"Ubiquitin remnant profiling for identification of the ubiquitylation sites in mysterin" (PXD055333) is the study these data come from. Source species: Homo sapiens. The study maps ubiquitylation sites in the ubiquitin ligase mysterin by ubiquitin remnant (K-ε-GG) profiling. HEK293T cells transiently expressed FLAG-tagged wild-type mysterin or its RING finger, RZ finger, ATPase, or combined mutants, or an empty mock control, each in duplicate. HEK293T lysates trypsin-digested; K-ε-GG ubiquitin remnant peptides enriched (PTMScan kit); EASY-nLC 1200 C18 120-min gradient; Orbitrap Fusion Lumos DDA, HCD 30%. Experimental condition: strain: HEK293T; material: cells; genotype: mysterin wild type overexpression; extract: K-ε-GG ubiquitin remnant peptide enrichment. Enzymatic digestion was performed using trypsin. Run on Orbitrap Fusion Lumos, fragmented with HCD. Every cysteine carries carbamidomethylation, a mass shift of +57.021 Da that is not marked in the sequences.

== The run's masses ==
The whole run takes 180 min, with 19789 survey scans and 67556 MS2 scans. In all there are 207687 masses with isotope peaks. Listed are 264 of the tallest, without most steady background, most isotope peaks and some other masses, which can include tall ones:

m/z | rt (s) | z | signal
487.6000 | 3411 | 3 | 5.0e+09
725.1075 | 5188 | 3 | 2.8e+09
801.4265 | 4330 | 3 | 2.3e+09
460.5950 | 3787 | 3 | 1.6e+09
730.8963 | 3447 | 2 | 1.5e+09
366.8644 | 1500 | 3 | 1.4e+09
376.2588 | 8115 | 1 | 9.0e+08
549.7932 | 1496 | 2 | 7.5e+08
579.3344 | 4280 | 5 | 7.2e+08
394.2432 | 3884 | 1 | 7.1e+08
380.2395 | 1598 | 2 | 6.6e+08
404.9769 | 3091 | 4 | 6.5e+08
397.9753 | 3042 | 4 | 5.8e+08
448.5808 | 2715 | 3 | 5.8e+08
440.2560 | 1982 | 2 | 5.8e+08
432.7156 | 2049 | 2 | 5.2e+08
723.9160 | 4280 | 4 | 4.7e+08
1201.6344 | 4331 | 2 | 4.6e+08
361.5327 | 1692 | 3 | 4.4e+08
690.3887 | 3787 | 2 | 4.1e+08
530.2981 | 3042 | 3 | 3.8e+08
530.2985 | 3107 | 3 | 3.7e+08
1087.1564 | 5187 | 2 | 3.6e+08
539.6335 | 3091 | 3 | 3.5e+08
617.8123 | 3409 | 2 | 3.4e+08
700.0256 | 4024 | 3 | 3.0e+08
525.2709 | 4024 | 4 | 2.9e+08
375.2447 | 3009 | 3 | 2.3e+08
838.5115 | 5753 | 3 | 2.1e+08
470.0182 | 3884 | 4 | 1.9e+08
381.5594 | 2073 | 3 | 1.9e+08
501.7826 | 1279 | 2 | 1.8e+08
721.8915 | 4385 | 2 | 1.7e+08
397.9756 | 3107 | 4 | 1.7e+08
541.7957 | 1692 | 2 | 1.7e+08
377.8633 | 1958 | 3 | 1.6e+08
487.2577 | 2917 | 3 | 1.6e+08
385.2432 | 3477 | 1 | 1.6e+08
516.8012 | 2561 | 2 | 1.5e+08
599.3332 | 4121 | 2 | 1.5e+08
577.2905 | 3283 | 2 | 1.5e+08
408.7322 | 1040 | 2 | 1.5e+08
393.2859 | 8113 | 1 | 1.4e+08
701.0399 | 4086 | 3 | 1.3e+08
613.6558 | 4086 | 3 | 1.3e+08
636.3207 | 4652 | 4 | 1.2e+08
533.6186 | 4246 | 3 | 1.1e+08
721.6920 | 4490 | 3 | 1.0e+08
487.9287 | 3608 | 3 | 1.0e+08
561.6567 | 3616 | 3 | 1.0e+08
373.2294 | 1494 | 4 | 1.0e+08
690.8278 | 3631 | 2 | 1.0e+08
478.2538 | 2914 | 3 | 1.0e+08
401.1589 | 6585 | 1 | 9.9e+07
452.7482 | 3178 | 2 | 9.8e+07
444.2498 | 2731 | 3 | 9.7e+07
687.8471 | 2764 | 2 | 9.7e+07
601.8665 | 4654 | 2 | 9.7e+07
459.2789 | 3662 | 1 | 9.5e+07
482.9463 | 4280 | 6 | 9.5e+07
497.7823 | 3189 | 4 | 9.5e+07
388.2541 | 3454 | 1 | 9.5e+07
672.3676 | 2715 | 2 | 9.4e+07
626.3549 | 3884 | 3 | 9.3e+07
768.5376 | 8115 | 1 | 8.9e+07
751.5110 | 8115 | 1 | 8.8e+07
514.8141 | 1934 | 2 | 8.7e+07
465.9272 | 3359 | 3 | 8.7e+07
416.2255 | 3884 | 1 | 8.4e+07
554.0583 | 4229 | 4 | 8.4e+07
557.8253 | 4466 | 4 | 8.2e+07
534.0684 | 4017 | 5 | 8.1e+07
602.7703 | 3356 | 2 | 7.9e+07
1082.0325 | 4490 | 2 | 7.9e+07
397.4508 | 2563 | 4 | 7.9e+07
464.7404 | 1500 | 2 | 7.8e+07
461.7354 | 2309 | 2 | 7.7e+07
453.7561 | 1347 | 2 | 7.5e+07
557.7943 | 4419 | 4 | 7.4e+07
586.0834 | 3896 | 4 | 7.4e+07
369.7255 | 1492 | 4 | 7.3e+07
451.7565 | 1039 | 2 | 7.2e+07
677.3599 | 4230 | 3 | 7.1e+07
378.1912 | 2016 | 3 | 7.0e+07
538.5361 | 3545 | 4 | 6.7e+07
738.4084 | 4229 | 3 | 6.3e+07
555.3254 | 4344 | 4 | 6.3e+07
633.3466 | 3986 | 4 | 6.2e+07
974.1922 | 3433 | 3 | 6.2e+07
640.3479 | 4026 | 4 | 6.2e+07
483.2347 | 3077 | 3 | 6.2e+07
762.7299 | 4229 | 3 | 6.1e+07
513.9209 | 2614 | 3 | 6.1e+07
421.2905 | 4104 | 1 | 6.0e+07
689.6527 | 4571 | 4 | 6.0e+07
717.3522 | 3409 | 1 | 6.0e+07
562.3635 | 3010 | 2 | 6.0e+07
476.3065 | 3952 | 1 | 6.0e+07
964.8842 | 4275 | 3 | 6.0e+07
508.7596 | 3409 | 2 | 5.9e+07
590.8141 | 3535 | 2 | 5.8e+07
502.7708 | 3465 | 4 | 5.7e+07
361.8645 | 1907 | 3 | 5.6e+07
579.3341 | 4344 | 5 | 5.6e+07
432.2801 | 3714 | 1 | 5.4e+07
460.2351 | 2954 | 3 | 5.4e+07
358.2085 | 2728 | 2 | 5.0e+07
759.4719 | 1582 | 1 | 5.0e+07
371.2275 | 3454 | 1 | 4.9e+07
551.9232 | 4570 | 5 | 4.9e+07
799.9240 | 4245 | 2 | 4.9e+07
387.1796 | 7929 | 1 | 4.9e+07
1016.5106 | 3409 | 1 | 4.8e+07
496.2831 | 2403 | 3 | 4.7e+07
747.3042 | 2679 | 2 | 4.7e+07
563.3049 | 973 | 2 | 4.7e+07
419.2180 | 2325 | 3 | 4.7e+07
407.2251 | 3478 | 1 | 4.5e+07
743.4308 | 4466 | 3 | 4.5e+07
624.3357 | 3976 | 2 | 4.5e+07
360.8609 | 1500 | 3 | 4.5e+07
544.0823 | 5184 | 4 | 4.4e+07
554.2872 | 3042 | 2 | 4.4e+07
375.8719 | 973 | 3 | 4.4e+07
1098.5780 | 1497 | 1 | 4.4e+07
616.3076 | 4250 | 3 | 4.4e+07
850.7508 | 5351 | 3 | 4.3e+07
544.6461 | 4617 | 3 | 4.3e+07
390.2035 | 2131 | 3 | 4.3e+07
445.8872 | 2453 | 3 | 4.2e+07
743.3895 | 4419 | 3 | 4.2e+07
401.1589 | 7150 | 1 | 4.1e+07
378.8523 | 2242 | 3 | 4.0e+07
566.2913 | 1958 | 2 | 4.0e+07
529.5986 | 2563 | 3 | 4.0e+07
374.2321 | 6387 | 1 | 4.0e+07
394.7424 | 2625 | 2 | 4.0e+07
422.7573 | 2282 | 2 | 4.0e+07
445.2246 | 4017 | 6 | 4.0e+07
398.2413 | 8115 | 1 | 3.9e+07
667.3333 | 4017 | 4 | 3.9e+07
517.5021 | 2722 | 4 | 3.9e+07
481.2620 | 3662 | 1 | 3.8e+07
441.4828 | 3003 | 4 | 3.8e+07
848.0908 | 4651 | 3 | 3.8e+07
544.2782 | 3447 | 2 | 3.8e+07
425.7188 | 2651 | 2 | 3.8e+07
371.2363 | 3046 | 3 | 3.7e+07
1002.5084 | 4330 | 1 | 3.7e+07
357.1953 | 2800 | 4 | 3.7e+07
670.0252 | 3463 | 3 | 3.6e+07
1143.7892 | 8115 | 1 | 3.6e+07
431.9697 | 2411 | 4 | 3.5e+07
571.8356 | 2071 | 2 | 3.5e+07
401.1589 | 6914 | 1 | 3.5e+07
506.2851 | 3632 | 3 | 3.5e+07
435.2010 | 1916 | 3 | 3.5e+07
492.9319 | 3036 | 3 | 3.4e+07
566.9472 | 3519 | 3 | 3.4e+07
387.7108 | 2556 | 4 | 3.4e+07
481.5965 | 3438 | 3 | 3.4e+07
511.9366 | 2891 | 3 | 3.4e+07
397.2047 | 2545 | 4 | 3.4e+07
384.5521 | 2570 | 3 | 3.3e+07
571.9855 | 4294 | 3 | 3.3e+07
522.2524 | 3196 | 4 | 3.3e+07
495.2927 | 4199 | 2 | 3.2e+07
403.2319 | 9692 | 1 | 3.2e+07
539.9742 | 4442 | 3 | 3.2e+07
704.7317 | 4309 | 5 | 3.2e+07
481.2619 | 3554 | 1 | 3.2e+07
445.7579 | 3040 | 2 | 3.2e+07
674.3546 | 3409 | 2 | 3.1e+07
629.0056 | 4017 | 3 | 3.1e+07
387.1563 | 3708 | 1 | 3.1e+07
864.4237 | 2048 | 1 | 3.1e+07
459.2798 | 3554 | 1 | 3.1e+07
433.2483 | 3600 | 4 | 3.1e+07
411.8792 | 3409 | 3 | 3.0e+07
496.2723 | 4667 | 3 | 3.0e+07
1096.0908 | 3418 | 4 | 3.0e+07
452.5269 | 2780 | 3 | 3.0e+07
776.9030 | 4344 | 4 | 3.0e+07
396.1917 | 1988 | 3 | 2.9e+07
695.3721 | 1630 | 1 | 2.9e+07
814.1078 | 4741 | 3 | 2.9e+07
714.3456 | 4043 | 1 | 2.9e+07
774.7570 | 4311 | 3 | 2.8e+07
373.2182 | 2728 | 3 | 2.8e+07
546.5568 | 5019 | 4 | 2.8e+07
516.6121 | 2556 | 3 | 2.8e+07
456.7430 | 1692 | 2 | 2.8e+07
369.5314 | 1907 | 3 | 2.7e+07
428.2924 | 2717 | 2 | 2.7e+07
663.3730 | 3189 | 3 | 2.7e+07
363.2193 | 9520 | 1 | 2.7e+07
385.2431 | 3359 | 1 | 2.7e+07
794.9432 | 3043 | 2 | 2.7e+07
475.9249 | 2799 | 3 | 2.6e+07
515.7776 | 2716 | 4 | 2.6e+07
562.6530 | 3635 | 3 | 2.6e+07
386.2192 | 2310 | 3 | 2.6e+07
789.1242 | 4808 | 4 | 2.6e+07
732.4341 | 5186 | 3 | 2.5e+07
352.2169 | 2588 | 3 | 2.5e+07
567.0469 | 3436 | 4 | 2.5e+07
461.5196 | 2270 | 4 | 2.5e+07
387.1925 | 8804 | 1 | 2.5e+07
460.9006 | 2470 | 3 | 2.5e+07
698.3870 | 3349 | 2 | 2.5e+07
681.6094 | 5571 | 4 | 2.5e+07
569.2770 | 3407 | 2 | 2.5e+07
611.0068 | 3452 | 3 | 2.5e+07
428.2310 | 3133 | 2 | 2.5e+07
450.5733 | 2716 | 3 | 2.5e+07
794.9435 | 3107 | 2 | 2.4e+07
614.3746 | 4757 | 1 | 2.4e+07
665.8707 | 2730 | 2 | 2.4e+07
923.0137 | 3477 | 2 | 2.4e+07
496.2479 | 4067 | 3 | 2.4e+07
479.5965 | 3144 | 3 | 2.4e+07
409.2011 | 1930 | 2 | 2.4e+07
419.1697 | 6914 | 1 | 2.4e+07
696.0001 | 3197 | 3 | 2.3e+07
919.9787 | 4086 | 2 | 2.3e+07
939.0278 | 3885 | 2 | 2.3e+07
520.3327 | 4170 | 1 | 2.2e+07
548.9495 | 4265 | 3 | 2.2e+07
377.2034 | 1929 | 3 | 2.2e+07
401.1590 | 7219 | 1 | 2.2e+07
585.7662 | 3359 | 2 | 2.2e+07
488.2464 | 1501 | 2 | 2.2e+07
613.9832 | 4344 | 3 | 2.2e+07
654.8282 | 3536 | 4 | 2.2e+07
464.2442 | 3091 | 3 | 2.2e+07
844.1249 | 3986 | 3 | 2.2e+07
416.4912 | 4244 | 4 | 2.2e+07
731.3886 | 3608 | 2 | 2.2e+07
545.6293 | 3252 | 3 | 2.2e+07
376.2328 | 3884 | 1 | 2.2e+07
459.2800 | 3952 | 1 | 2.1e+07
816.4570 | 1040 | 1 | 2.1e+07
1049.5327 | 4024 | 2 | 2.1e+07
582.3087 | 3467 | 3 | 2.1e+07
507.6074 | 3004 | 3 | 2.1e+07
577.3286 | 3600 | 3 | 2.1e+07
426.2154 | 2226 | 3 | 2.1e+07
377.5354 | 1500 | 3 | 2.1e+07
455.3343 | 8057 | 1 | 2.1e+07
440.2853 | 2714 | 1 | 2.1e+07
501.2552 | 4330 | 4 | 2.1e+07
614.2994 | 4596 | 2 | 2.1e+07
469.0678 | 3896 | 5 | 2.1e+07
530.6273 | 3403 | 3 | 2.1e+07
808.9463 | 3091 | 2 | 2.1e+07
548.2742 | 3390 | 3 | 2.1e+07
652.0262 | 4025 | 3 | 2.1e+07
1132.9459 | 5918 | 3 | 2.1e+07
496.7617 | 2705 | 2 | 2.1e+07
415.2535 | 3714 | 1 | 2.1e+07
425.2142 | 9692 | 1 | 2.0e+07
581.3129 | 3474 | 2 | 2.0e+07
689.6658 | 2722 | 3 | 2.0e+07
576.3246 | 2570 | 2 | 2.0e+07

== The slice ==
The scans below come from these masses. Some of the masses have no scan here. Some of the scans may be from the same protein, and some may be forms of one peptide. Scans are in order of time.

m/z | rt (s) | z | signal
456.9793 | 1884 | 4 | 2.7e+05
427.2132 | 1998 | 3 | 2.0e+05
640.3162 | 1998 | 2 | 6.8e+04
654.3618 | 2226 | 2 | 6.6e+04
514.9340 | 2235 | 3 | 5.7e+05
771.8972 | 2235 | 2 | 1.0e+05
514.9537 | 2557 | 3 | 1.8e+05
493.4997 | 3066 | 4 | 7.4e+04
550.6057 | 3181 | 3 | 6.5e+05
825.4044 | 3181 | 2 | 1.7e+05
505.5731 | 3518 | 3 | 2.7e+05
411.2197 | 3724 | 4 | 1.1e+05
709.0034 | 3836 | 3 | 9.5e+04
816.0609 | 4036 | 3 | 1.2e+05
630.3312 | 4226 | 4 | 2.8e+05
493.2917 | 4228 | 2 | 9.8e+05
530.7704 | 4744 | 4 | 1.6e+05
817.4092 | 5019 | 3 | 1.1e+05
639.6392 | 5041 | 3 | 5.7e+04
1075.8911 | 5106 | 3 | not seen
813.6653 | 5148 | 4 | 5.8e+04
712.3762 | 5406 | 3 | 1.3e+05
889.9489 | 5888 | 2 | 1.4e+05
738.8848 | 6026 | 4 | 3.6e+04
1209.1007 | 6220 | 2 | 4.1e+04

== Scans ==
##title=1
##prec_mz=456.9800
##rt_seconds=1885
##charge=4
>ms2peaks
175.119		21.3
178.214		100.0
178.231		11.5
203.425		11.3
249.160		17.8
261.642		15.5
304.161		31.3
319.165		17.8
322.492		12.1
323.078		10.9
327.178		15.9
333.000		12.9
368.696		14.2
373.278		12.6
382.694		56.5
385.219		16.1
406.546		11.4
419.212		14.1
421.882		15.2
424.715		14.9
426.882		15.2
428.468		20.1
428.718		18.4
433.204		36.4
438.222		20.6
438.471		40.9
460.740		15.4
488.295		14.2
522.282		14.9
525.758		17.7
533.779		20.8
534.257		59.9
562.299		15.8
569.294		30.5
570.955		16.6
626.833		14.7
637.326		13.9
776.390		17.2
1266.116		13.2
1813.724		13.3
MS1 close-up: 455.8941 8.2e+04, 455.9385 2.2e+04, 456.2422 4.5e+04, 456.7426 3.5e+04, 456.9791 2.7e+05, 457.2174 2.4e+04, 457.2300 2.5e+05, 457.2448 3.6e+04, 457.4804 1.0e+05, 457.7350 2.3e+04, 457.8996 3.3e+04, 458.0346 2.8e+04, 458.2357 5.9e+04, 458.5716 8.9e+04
Suggested sequence: RVEHNQVGEK[GG]TEER [high]
Source protein: Isoform Gamma of Lamina-associated polypeptide 2, isoforms beta/gamma (TMPO, P42167-2)
Interpreted peaks: y1 = 175.12; y2 = 304.16; y3 = 433.20; y4 = 534.26; y5 = 776.39; b3 = 385.22; b4 = 522.28; b4++ = 261.64; b6++ = 382.69; b8++ = 460.74; b10-H2O++ = 637.33

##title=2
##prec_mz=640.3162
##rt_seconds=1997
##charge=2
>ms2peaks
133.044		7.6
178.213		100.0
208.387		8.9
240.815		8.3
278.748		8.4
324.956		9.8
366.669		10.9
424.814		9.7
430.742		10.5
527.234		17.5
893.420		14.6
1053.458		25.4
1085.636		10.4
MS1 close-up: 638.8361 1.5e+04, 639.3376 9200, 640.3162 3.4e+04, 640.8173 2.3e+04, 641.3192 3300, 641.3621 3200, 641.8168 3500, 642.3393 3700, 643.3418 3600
Suggested sequence: ILCNK[GG]CTTR [fairly high]
Source protein: Isoform 1 of Four and a half LIM domains protein 1 (FHL1, Q13642-1) (or a close relative)
Interpreted peaks: y6 = 893.42; y7 = 1053.46; y7++ = 527.23; imm C(cam) = 133.04

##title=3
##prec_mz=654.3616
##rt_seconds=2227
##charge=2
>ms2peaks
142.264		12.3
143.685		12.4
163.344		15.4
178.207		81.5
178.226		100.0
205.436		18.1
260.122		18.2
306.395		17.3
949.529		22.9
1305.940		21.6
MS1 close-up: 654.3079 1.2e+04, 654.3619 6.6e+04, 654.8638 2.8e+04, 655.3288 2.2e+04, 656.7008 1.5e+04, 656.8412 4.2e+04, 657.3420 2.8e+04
Suggested sequence: STAVTTSSAK[GG]IK [low] or STAVTTSSAKIK[GG] [very low]
The site of the modification is ambiguous.
Source protein: RNA-binding protein Raly (RALY, Q9UKM9), if the peptide is right
Interpreted peaks for the leading candidate: y8 = 949.53; b3 = 260.12

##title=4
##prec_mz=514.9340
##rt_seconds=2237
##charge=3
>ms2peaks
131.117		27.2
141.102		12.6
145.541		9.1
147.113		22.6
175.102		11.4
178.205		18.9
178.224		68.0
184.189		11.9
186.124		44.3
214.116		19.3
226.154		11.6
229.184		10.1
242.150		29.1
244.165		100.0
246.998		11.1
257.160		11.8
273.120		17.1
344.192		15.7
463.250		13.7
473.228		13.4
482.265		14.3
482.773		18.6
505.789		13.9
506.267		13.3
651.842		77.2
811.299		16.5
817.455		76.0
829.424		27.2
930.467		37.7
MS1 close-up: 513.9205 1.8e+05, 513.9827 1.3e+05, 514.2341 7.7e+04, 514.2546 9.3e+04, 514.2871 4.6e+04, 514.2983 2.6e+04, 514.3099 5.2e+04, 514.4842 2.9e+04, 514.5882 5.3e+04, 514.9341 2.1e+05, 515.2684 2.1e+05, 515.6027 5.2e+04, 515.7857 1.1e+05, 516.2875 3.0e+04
Suggested sequence: LQASNVTNK[GG]NDPK [high]
Source protein: RNA-binding protein Raly (RALY, Q9UKM9)
Interpreted peaks: y1 = 147.11; y2 = 244.17; y4 = 473.23; y6 = 829.42; y7 = 930.47; b2 = 242.15; y2-H2O = 226.15; y8-H2O++ = 506.27; int(ASN) = 273.12

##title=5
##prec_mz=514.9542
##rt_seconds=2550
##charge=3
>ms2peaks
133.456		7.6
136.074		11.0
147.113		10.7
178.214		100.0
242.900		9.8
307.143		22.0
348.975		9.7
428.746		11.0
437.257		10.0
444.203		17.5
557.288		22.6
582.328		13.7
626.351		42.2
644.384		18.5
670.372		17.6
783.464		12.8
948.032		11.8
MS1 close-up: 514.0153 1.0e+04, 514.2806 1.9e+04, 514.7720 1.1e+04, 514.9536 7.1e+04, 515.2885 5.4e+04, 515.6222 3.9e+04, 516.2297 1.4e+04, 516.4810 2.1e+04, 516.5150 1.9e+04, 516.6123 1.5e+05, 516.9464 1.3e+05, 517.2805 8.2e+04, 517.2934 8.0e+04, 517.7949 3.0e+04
Suggested sequence: KYPEK[GG]LIIHCK [fairly high] or K[GG]YPEKLIIHCK [very low]
The site of the modification is ambiguous.
Source protein: Myotubularin-related protein 12 (MTMR12, Q9C0I1)
Interpreted peaks for the leading candidate: y1 = 147.11; y2 = 307.14; y3 = 444.20; y4 = 557.29; y5 = 670.37; y6 = 783.46; y9++ = 626.35; int(PEK[GG]L) = 582.33; imm Y = 136.07

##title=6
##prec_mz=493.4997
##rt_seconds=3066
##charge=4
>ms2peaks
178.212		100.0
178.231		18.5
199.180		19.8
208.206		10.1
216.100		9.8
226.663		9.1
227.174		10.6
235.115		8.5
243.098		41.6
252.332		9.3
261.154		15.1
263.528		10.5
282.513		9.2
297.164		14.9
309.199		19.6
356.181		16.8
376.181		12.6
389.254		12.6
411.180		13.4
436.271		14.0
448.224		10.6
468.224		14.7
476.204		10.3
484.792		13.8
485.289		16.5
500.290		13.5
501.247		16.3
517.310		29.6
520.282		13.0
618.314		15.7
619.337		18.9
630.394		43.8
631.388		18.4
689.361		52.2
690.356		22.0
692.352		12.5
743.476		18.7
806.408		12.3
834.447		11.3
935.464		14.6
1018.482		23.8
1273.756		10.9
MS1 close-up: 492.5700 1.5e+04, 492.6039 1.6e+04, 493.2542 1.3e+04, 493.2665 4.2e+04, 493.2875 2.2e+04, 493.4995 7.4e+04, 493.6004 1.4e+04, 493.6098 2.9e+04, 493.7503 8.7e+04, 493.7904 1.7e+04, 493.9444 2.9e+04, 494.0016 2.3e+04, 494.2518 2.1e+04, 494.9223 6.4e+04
Suggested sequence: CLHPLANETFVAK[GG]DNK [high]
Source protein: Isoform 1 of Four and a half LIM domains protein 1 (FHL1, Q13642-1) (or a close relative)
Interpreted peaks: y2 = 261.15; y3 = 376.18; y4 = 618.31; y5 = 689.36; b3 = 411.18; b6 = 692.35; b7 = 806.41; b8++ = 468.22; b9-H2O = 1018.48

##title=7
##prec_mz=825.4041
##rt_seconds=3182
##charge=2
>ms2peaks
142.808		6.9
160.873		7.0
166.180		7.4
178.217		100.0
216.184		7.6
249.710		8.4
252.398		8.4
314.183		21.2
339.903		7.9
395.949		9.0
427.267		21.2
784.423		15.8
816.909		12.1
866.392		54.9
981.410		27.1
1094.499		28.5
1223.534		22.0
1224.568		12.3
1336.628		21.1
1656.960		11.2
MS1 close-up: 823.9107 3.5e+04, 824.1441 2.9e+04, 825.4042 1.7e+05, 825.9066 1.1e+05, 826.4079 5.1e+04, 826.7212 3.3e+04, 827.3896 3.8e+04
Suggested sequence: K[GG]ALELDPDNETYK [fairly high]
Source protein: Small glutamine-rich tetratricopeptide repeat-containing protein alpha (SGTA, O43765)
Interpreted peaks: y7 = 866.39; y8 = 981.41; y9 = 1094.50; y10 = 1223.53; y11 = 1336.63; b2 = 314.18; b3 = 427.27; b6 = 784.42

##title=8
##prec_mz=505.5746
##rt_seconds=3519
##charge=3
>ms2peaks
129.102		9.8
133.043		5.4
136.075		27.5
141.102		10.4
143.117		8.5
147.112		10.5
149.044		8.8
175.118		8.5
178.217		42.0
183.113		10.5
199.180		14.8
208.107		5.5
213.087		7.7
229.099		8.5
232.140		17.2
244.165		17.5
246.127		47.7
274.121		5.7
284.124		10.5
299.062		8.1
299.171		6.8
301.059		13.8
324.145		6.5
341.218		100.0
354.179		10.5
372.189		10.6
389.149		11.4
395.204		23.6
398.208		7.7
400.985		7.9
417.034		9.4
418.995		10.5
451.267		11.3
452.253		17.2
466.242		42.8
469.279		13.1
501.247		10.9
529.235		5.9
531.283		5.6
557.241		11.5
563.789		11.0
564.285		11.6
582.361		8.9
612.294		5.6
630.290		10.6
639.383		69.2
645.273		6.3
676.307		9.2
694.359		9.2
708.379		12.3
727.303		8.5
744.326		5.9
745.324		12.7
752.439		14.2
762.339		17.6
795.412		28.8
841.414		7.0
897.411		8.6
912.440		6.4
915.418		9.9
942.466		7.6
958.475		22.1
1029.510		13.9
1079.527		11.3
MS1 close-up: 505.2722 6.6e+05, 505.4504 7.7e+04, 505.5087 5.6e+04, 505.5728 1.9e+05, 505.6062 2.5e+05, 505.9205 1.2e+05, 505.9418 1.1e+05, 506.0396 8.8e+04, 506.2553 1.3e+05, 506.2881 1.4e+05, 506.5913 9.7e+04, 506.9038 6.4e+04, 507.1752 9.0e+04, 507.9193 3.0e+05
Suggested sequence: CIDPAYSK[GG]AYGR [high]
Source protein: Small glutamine-rich tetratricopeptide repeat-containing protein alpha (SGTA, O43765)
Interpreted peaks: y1 = 175.12; y2 = 232.14; y3 = 395.20; y4 = 466.24; y5 = 708.38; y6 = 795.41; y6++ = 398.21; y7 = 958.48; y8 = 1029.51; y9++ = 563.79; b2 = 274.12; b3 = 389.15; b5 = 557.24; y10-H2O++ = 612.29; a1 = 133.04; a2 = 246.13; int(DPA) = 284.12; imm Y = 136.08; y9++ M+1 = 564.29

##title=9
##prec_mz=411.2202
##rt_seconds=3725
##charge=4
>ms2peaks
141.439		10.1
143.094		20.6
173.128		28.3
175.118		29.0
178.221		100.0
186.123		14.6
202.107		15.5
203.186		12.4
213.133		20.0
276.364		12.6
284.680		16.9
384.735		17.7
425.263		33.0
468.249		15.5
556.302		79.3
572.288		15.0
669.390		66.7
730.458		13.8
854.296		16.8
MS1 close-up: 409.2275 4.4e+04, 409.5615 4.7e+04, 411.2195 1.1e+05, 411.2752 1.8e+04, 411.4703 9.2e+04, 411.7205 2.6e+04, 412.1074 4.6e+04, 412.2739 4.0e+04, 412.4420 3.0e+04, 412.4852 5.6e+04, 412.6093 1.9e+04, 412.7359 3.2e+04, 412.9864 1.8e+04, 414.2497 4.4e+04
Suggested sequence: VTK[GG]MDANVLMHLR [fairly high]
Source protein: tRNA (guanine(27)-N(2))-dimethyltransferase (TRMT1L, Q7Z2T5)
Interpreted peaks: y1 = 175.12; y3 = 425.26; y3++ = 213.13; y4 = 556.30; y5 = 669.39; y6++ = 384.74; a2 = 173.13

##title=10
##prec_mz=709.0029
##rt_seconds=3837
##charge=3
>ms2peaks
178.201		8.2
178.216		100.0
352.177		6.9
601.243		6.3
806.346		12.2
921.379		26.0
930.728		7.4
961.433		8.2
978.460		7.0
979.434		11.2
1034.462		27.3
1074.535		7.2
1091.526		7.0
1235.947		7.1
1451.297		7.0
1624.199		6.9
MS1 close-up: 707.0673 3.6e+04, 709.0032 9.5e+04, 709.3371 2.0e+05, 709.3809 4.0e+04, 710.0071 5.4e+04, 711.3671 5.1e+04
Suggested sequence: QDTK[GG]YDLILDEQAEDSK [fairly high]
Source protein: Peptidyl-prolyl cis-trans isomerase-like 4 (PPIL4, Q8WUA2)
Interpreted peaks: y7 = 806.35; y8 = 921.38; y9 = 1034.46; b7 = 978.46; b8 = 1091.53; b7-NH3 = 961.43

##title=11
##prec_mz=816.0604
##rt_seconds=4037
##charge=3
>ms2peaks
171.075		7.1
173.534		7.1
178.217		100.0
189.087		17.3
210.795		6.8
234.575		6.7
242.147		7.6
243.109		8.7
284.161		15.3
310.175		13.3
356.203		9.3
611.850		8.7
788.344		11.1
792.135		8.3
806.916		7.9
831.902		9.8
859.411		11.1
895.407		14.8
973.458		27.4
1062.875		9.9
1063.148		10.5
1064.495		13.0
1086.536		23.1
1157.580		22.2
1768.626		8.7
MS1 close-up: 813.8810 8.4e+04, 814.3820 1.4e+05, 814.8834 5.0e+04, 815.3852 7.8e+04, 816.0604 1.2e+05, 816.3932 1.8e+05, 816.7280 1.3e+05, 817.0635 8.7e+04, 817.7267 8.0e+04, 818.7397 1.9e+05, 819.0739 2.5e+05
Suggested sequence: STIQNLESSSNQALNCK[GG]FYK [fairly high]
Source protein: Intron Large complex component GCFC2 (GCFC2, P16383)
Interpreted peaks: y2 = 310.18; y5 = 859.41; y6 = 973.46; y7 = 1086.54; y8 = 1157.58; y14++ = 895.41; b2 = 189.09; y17-NH3++ = 1064.50; b2-H2O = 171.08; b3-H2O = 284.16; int(IQ) = 242.15; int(QN) = 243.11

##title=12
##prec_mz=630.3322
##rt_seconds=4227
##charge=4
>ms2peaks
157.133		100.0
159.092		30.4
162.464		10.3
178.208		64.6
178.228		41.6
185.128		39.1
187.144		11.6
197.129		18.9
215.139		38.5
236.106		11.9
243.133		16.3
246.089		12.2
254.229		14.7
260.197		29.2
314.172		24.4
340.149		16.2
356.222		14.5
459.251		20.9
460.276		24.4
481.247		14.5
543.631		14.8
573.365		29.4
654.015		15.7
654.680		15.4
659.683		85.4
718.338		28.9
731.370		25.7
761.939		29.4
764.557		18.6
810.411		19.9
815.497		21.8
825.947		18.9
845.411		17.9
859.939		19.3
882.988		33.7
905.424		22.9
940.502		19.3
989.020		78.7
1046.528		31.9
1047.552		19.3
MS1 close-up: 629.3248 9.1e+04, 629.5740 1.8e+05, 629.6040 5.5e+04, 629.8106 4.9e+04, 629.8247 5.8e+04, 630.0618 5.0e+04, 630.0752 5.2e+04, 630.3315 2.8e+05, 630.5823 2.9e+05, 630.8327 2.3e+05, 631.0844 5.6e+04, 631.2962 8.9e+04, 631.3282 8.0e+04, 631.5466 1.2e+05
Suggested sequence: ALELDPDNETYKSNLK[GG]IAELK [high]
Source protein: Small glutamine-rich tetratricopeptide repeat-containing protein alpha (SGTA, O43765)
Interpreted peaks: y2 = 260.20; y4 = 460.28; y5 = 573.37; y6 = 815.50; y13++ = 825.95; y14++ = 882.99; y15++ = 940.50; y16++ = 989.02; y16+++ = 659.68; y17++ = 1046.53; b2 = 185.13; b3 = 314.17; a2 = 157.13; int(LE-CO) = 215.14; int(LE) = 243.13

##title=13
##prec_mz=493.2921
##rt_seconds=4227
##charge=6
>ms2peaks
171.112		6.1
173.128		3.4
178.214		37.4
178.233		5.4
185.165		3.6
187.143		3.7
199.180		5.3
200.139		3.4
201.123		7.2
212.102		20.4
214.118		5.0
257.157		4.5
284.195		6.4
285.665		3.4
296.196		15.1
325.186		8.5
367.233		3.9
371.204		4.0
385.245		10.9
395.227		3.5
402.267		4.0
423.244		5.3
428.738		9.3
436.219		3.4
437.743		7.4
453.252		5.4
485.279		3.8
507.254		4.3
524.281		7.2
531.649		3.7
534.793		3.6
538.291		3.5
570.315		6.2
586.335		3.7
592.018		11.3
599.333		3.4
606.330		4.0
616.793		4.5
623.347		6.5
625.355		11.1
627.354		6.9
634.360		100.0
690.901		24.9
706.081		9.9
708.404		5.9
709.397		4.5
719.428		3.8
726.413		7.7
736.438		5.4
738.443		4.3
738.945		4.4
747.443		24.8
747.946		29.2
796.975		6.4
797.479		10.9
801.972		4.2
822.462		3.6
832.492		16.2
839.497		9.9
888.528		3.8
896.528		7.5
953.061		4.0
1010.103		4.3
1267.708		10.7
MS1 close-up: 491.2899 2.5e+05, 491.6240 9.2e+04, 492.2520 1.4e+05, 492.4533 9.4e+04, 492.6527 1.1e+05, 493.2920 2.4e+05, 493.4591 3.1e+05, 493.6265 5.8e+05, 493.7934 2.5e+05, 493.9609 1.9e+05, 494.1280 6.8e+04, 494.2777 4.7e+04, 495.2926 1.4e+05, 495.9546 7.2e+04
Suggested sequence: VTIAQGGVLPNIQAVLLPK[GG]KTESHKAK [very low] or VTIAQGGVLPNIQAVLLPKKTESHK[GG]AK [very low] or VTIAQGGVLPNIQAVLLPKK[GG]TESHKAK [very low] or VTIAQGGVLPNIQAVLLPKKTESHKAK[GG] [very low]
The site of the modification is ambiguous.
Source protein: Histone H2A type 2-C (H2AC20, Q16777)
Interpreted peaks for the leading candidate: y10 = 1267.71; y10++ = 634.36; y10+++ = 423.24; y11++ = 690.90; y12++ = 747.44; y13++ = 796.98; y13+++ = 531.65; y14++ = 832.49; y15++ = 896.53; y16++ = 953.06; y17++ = 1010.10; y18+++ = 706.08; b2 = 201.12; b4 = 385.25; b6 = 570.32; b7 = 627.35; b8 = 726.41; b9 = 839.50; y2-H2O = 200.14; y10-H2O++ = 625.36; y12-H2O++ = 738.44; b3-H2O = 296.20; b4-H2O = 367.23; b8-H2O = 708.40; b8-NH3 = 709.40; b9-NH3 = 822.46; a2 = 173.13; int(AV) = 171.11; int(PN) = 212.10; int(GGV) = 214.12; int(AVL) = 284.20; int(LPN) = 325.19; int(PNIQA) = 524.28; int(PNIQAV) = 623.35; y12-H2O++ M+1 = 738.95; y12++ M+1 = 747.95; y13++ M+1 = 797.48

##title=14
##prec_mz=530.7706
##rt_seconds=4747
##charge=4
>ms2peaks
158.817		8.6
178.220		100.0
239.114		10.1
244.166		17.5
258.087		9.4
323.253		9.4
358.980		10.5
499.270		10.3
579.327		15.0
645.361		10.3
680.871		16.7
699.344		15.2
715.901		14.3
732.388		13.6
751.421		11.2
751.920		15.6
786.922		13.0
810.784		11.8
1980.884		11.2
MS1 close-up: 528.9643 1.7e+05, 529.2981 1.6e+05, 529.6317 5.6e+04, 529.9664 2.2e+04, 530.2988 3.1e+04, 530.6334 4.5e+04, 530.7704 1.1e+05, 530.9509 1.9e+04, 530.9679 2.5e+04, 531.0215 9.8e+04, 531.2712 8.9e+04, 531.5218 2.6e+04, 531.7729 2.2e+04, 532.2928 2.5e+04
Suggested sequence: SAGACTAAAFLK[GG]EFVTHPK [low]
Source protein: Cytosol aminopeptidase (LAP3, P28838), if the peptide is right
Interpreted peaks: y2 = 244.17; y11++ = 715.90; y12++ = 751.42; y13++ = 786.92; y12++ M+1 = 751.92

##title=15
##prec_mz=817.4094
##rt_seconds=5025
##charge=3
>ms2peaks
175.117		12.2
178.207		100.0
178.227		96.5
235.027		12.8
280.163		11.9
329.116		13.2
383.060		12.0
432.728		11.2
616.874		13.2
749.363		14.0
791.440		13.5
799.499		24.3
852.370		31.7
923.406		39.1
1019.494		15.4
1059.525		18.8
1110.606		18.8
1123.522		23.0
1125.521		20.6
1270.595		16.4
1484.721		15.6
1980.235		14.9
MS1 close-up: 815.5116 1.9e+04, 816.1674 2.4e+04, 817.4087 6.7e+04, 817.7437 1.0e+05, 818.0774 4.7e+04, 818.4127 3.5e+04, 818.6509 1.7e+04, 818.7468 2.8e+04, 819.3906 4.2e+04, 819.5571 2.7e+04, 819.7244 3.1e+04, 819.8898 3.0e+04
Suggested sequence: QVEGK[GG]NPVTIFSLATNEM[Oxidation]WR [fairly high]
Source protein: Single-stranded DNA-binding protein, mitochondrial (SSBP1, Q04837)
Interpreted peaks: y1 = 175.12; y6 = 852.37; y7 = 923.41; y9 = 1123.52; y10 = 1270.60; y12 = 1484.72; y9-CH4SO = 1059.53

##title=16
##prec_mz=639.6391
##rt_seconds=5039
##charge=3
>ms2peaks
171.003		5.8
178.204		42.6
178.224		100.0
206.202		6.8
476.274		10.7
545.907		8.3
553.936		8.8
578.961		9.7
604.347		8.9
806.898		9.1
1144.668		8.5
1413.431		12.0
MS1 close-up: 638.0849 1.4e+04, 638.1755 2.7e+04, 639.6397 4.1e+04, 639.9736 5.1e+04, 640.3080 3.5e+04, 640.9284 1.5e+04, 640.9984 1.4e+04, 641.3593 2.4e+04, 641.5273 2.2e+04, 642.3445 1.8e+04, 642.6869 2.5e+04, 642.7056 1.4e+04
Suggested sequence: EDIQQFFEEFQSK[GG]K [low]
Source protein: Putative E3 ubiquitin-protein ligase UBR7 (UBR7, Q8N806), if the peptide is right
Interpreted peaks: y3 = 476.27; y4 = 604.35

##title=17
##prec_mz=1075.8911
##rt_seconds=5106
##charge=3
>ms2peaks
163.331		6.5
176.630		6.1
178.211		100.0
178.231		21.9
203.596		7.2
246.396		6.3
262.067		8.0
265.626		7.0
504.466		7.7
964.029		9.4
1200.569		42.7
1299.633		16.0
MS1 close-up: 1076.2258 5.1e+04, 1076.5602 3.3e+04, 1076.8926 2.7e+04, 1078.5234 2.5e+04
Suggested sequence: AK[GG]NPTDKPVIGISTYNIVPFEAGQYFNK [very low] or AKNPTDK[GG]PVIGISTYNIVPFEAGQYFNK [very low]
The site of the modification is ambiguous.
Source protein: Cytochrome c oxidase assembly protein COX11, mitochondrial (COX11, Q9Y6N1), if the peptide is right
Interpreted peaks for the leading candidate: y10 = 1200.57; y11 = 1299.63; b17++ = 964.03

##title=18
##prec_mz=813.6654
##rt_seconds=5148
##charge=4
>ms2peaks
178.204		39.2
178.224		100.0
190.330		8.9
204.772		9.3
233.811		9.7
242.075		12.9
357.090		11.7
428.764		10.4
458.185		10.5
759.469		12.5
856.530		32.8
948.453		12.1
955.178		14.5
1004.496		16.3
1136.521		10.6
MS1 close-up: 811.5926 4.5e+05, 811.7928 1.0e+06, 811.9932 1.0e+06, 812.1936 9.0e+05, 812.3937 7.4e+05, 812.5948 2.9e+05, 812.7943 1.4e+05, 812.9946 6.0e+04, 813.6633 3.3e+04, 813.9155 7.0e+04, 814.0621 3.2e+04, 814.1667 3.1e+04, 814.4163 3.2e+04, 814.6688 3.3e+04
Suggested sequence: GSDEPPVFLEIHYK[GG]GSPNANEPPLVFVGK [low]
Source protein: Cytosol aminopeptidase (LAP3, P28838), if the peptide is right
Interpreted peaks: y7 = 759.47; y8 = 856.53; y8++ = 428.76; y25+++ = 955.18; b3-H2O = 242.08

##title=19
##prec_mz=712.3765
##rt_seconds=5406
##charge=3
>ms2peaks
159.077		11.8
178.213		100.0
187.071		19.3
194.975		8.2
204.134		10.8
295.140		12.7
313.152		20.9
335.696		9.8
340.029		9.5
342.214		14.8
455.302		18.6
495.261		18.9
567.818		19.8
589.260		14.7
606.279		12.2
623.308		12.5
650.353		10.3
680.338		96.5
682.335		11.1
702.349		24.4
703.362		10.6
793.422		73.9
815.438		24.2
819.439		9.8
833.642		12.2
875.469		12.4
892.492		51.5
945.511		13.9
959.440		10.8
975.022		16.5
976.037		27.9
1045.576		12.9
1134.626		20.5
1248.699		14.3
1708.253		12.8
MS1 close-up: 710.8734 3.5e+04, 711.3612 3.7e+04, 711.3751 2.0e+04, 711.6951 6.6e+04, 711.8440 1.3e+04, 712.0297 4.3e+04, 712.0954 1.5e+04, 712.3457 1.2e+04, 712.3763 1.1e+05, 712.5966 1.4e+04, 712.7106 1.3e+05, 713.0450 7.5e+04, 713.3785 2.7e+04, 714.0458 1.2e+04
Suggested sequence: ADPSQFELLK[GG]VLGQGSFGK [fairly high]
Source protein: Ribosomal protein S6 kinase alpha-3 (RPS6KA3, P51812)
Interpreted peaks: y2 = 204.13; y5 = 495.26; y6 = 623.31; y7 = 680.34; y8 = 793.42; y9 = 892.49; y10 = 1134.63; y10++ = 567.82; y17++ = 975.02; y17+++ = 650.35; b2 = 187.07; y6-NH3 = 606.28; y9-NH3 = 875.47; a2 = 159.08; int(PSQ-H2O) = 295.14; int(PSQ) = 313.15; int(K[GG]V) = 342.21; int(PSQFE) = 589.26; int(PSQFEL) = 702.35

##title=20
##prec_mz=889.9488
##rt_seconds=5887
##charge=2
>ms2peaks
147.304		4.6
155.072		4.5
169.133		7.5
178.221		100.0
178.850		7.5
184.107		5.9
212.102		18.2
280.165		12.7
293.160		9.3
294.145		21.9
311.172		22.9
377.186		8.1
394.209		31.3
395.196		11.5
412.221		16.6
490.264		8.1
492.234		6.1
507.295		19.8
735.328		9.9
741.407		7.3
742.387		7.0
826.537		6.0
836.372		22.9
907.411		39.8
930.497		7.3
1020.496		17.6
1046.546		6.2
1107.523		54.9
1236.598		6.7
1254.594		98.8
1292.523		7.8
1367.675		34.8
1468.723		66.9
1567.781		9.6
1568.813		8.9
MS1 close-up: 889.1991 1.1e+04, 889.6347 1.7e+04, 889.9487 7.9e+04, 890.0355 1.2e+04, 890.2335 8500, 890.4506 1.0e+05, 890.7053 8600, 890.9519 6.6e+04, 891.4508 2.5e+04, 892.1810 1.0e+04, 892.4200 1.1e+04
Suggested sequence: NPVTIFSLATNEMWR [high]
Source protein: Single-stranded DNA-binding protein, mitochondrial (SSBP1, Q04837)
Interpreted peaks: y3 = 492.23; y5 = 735.33; y6 = 836.37; y7 = 907.41; y8 = 1020.50; y9 = 1107.52; y10 = 1254.59; y11 = 1367.68; y12 = 1468.72; y13 = 1567.78; b2 = 212.10; b3 = 311.17; b4 = 412.22; y10-H2O = 1236.60; b3-H2O = 293.16; b3-NH3 = 294.15; b4-H2O = 394.21; b4-NH3 = 395.20; b5-H2O = 507.30; b7-NH3 = 742.39; a2 = 184.11

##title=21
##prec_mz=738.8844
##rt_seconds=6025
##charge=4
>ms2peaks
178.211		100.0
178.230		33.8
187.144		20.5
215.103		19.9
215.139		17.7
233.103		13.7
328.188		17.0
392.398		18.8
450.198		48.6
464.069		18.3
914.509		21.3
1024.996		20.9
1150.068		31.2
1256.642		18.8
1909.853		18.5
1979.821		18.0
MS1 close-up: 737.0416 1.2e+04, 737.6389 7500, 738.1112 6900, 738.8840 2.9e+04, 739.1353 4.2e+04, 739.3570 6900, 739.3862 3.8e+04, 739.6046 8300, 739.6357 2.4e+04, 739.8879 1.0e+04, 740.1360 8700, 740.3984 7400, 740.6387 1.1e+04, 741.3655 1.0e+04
Suggested sequence: VDLITLSYTFFEAK[GG]EGHKLPVPGYN [very low] or VDLITLSYTFFEAKEGHK[GG]LPVPGYN [very low]
The site of the modification is ambiguous.
Source protein: Cytochrome c oxidase assembly protein COX11, mitochondrial (COX11, Q9Y6N1), if the peptide is right
Interpreted peaks for the leading candidate: y4 = 450.20; y21++ = 1256.64; b2 = 215.10; b3 = 328.19; b17-NH3++ = 1025.00

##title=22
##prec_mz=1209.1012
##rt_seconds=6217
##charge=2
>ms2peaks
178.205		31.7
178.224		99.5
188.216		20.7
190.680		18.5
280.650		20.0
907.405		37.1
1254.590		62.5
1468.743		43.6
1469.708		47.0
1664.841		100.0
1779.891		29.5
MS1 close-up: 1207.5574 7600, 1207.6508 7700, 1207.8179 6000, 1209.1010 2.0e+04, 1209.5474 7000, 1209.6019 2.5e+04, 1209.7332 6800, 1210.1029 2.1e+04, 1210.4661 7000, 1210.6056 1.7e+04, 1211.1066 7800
Against scan 20, the neutral mass is about 638.30 Da heavier. The peaks in common include that scan's y7, y10 and y12.
Suggested sequence: [Gln->pyro-Glu]-QVEGK[GG]NPVTIFSLATNEMWR [low]
Source protein: Single-stranded DNA-binding protein, mitochondrial (SSBP1, Q04837), if the peptide is right
Interpreted peaks: y7 = 907.41; y10 = 1254.59; y12 = 1468.74; y14 = 1664.84; b16-NH3 = 1779.89

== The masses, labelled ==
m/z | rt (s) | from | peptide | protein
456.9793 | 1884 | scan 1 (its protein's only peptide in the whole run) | RVEHNQVGEK[GG]TEER | TMPO (rests on one peptide)
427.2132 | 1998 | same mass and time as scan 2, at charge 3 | ILCNK[GG]CTTR | FHL1 (or a close relative)
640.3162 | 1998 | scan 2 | ILCNK[GG]CTTR | FHL1 (or a close relative)
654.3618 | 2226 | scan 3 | STAVTTSSAK[GG]IK (uncertain) | RALY, if the peptide is right
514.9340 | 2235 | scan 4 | LQASNVTNK[GG]NDPK | RALY
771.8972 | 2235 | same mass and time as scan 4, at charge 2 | LQASNVTNK[GG]NDPK | RALY
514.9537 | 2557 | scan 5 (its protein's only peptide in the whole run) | KYPEK[GG]LIIHCK (site uncertain) | MTMR12 (rests on one peptide)
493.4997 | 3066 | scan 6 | CLHPLANETFVAK[GG]DNK | FHL1 (or a close relative)
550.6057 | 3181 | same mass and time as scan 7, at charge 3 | K[GG]ALELDPDNETYK | SGTA
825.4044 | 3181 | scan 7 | K[GG]ALELDPDNETYK | SGTA
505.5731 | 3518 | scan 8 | CIDPAYSK[GG]AYGR | SGTA
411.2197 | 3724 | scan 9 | VTK[GG]MDANVLMHLR | TRMT1L
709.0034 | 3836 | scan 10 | QDTK[GG]YDLILDEQAEDSK | PPIL4
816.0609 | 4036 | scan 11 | STIQNLESSSNQALNCK[GG]FYK | GCFC2
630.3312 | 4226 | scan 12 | ALELDPDNETYKSNLK[GG]IAELK | SGTA
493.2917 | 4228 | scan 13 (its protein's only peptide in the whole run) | VTIAQGGVLPNIQAVLLPK[GG]KTESHKAK (site uncertain) | H2AC20 (rests on one peptide)
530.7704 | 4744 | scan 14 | SAGACTAAAFLK[GG]EFVTHPK (uncertain) | LAP3, if the peptide is right
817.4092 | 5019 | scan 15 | QVEGK[GG]NPVTIFSLATNEM[Oxidation]WR | SSBP1
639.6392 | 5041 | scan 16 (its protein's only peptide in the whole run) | EDIQQFFEEFQSK[GG]K (uncertain) | UBR7, if the peptide is right (rests on one peptide)
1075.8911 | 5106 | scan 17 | AK[GG]NPTDKPVIGISTYNIVPFEAGQYFNK (only a guess) | COX11, if the peptide is right
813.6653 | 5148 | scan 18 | GSDEPPVFLEIHYK[GG]GSPNANEPPLVFVGK (uncertain) | LAP3, if the peptide is right
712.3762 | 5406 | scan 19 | ADPSQFELLK[GG]VLGQGSFGK | RPS6KA3
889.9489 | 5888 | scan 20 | NPVTIFSLATNEMWR | SSBP1
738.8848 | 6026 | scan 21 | VDLITLSYTFFEAK[GG]EGHKLPVPGYN (only a guess) | COX11, if the peptide is right
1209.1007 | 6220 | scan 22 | [Gln->pyro-Glu]-QVEGK[GG]NPVTIFSLATNEMWR (uncertain) | SSBP1, if the peptide is right

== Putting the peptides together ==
- Scans 2 and 6: 2 peptides of Isoform 1 of Four and a half LIM domains protein 1 (FHL1, Q13642-1). These scans cover residues 71-95 of its 280 residues. Each could also come from a close relative.
- Scans 7, 8 and 12: 3 peptides of Small glutamine-rich tetratricopeptide repeat-containing protein alpha (SGTA, O43765). These scans cover residues 153-164 and 184-205 of its 313 residues.
- Scans 15 and 20: 2 peptides of Single-stranded DNA-binding protein, mitochondrial (SSBP1, Q04837). These scans cover residues 47-66 of its 148 residues. Scan 22 may belong here too.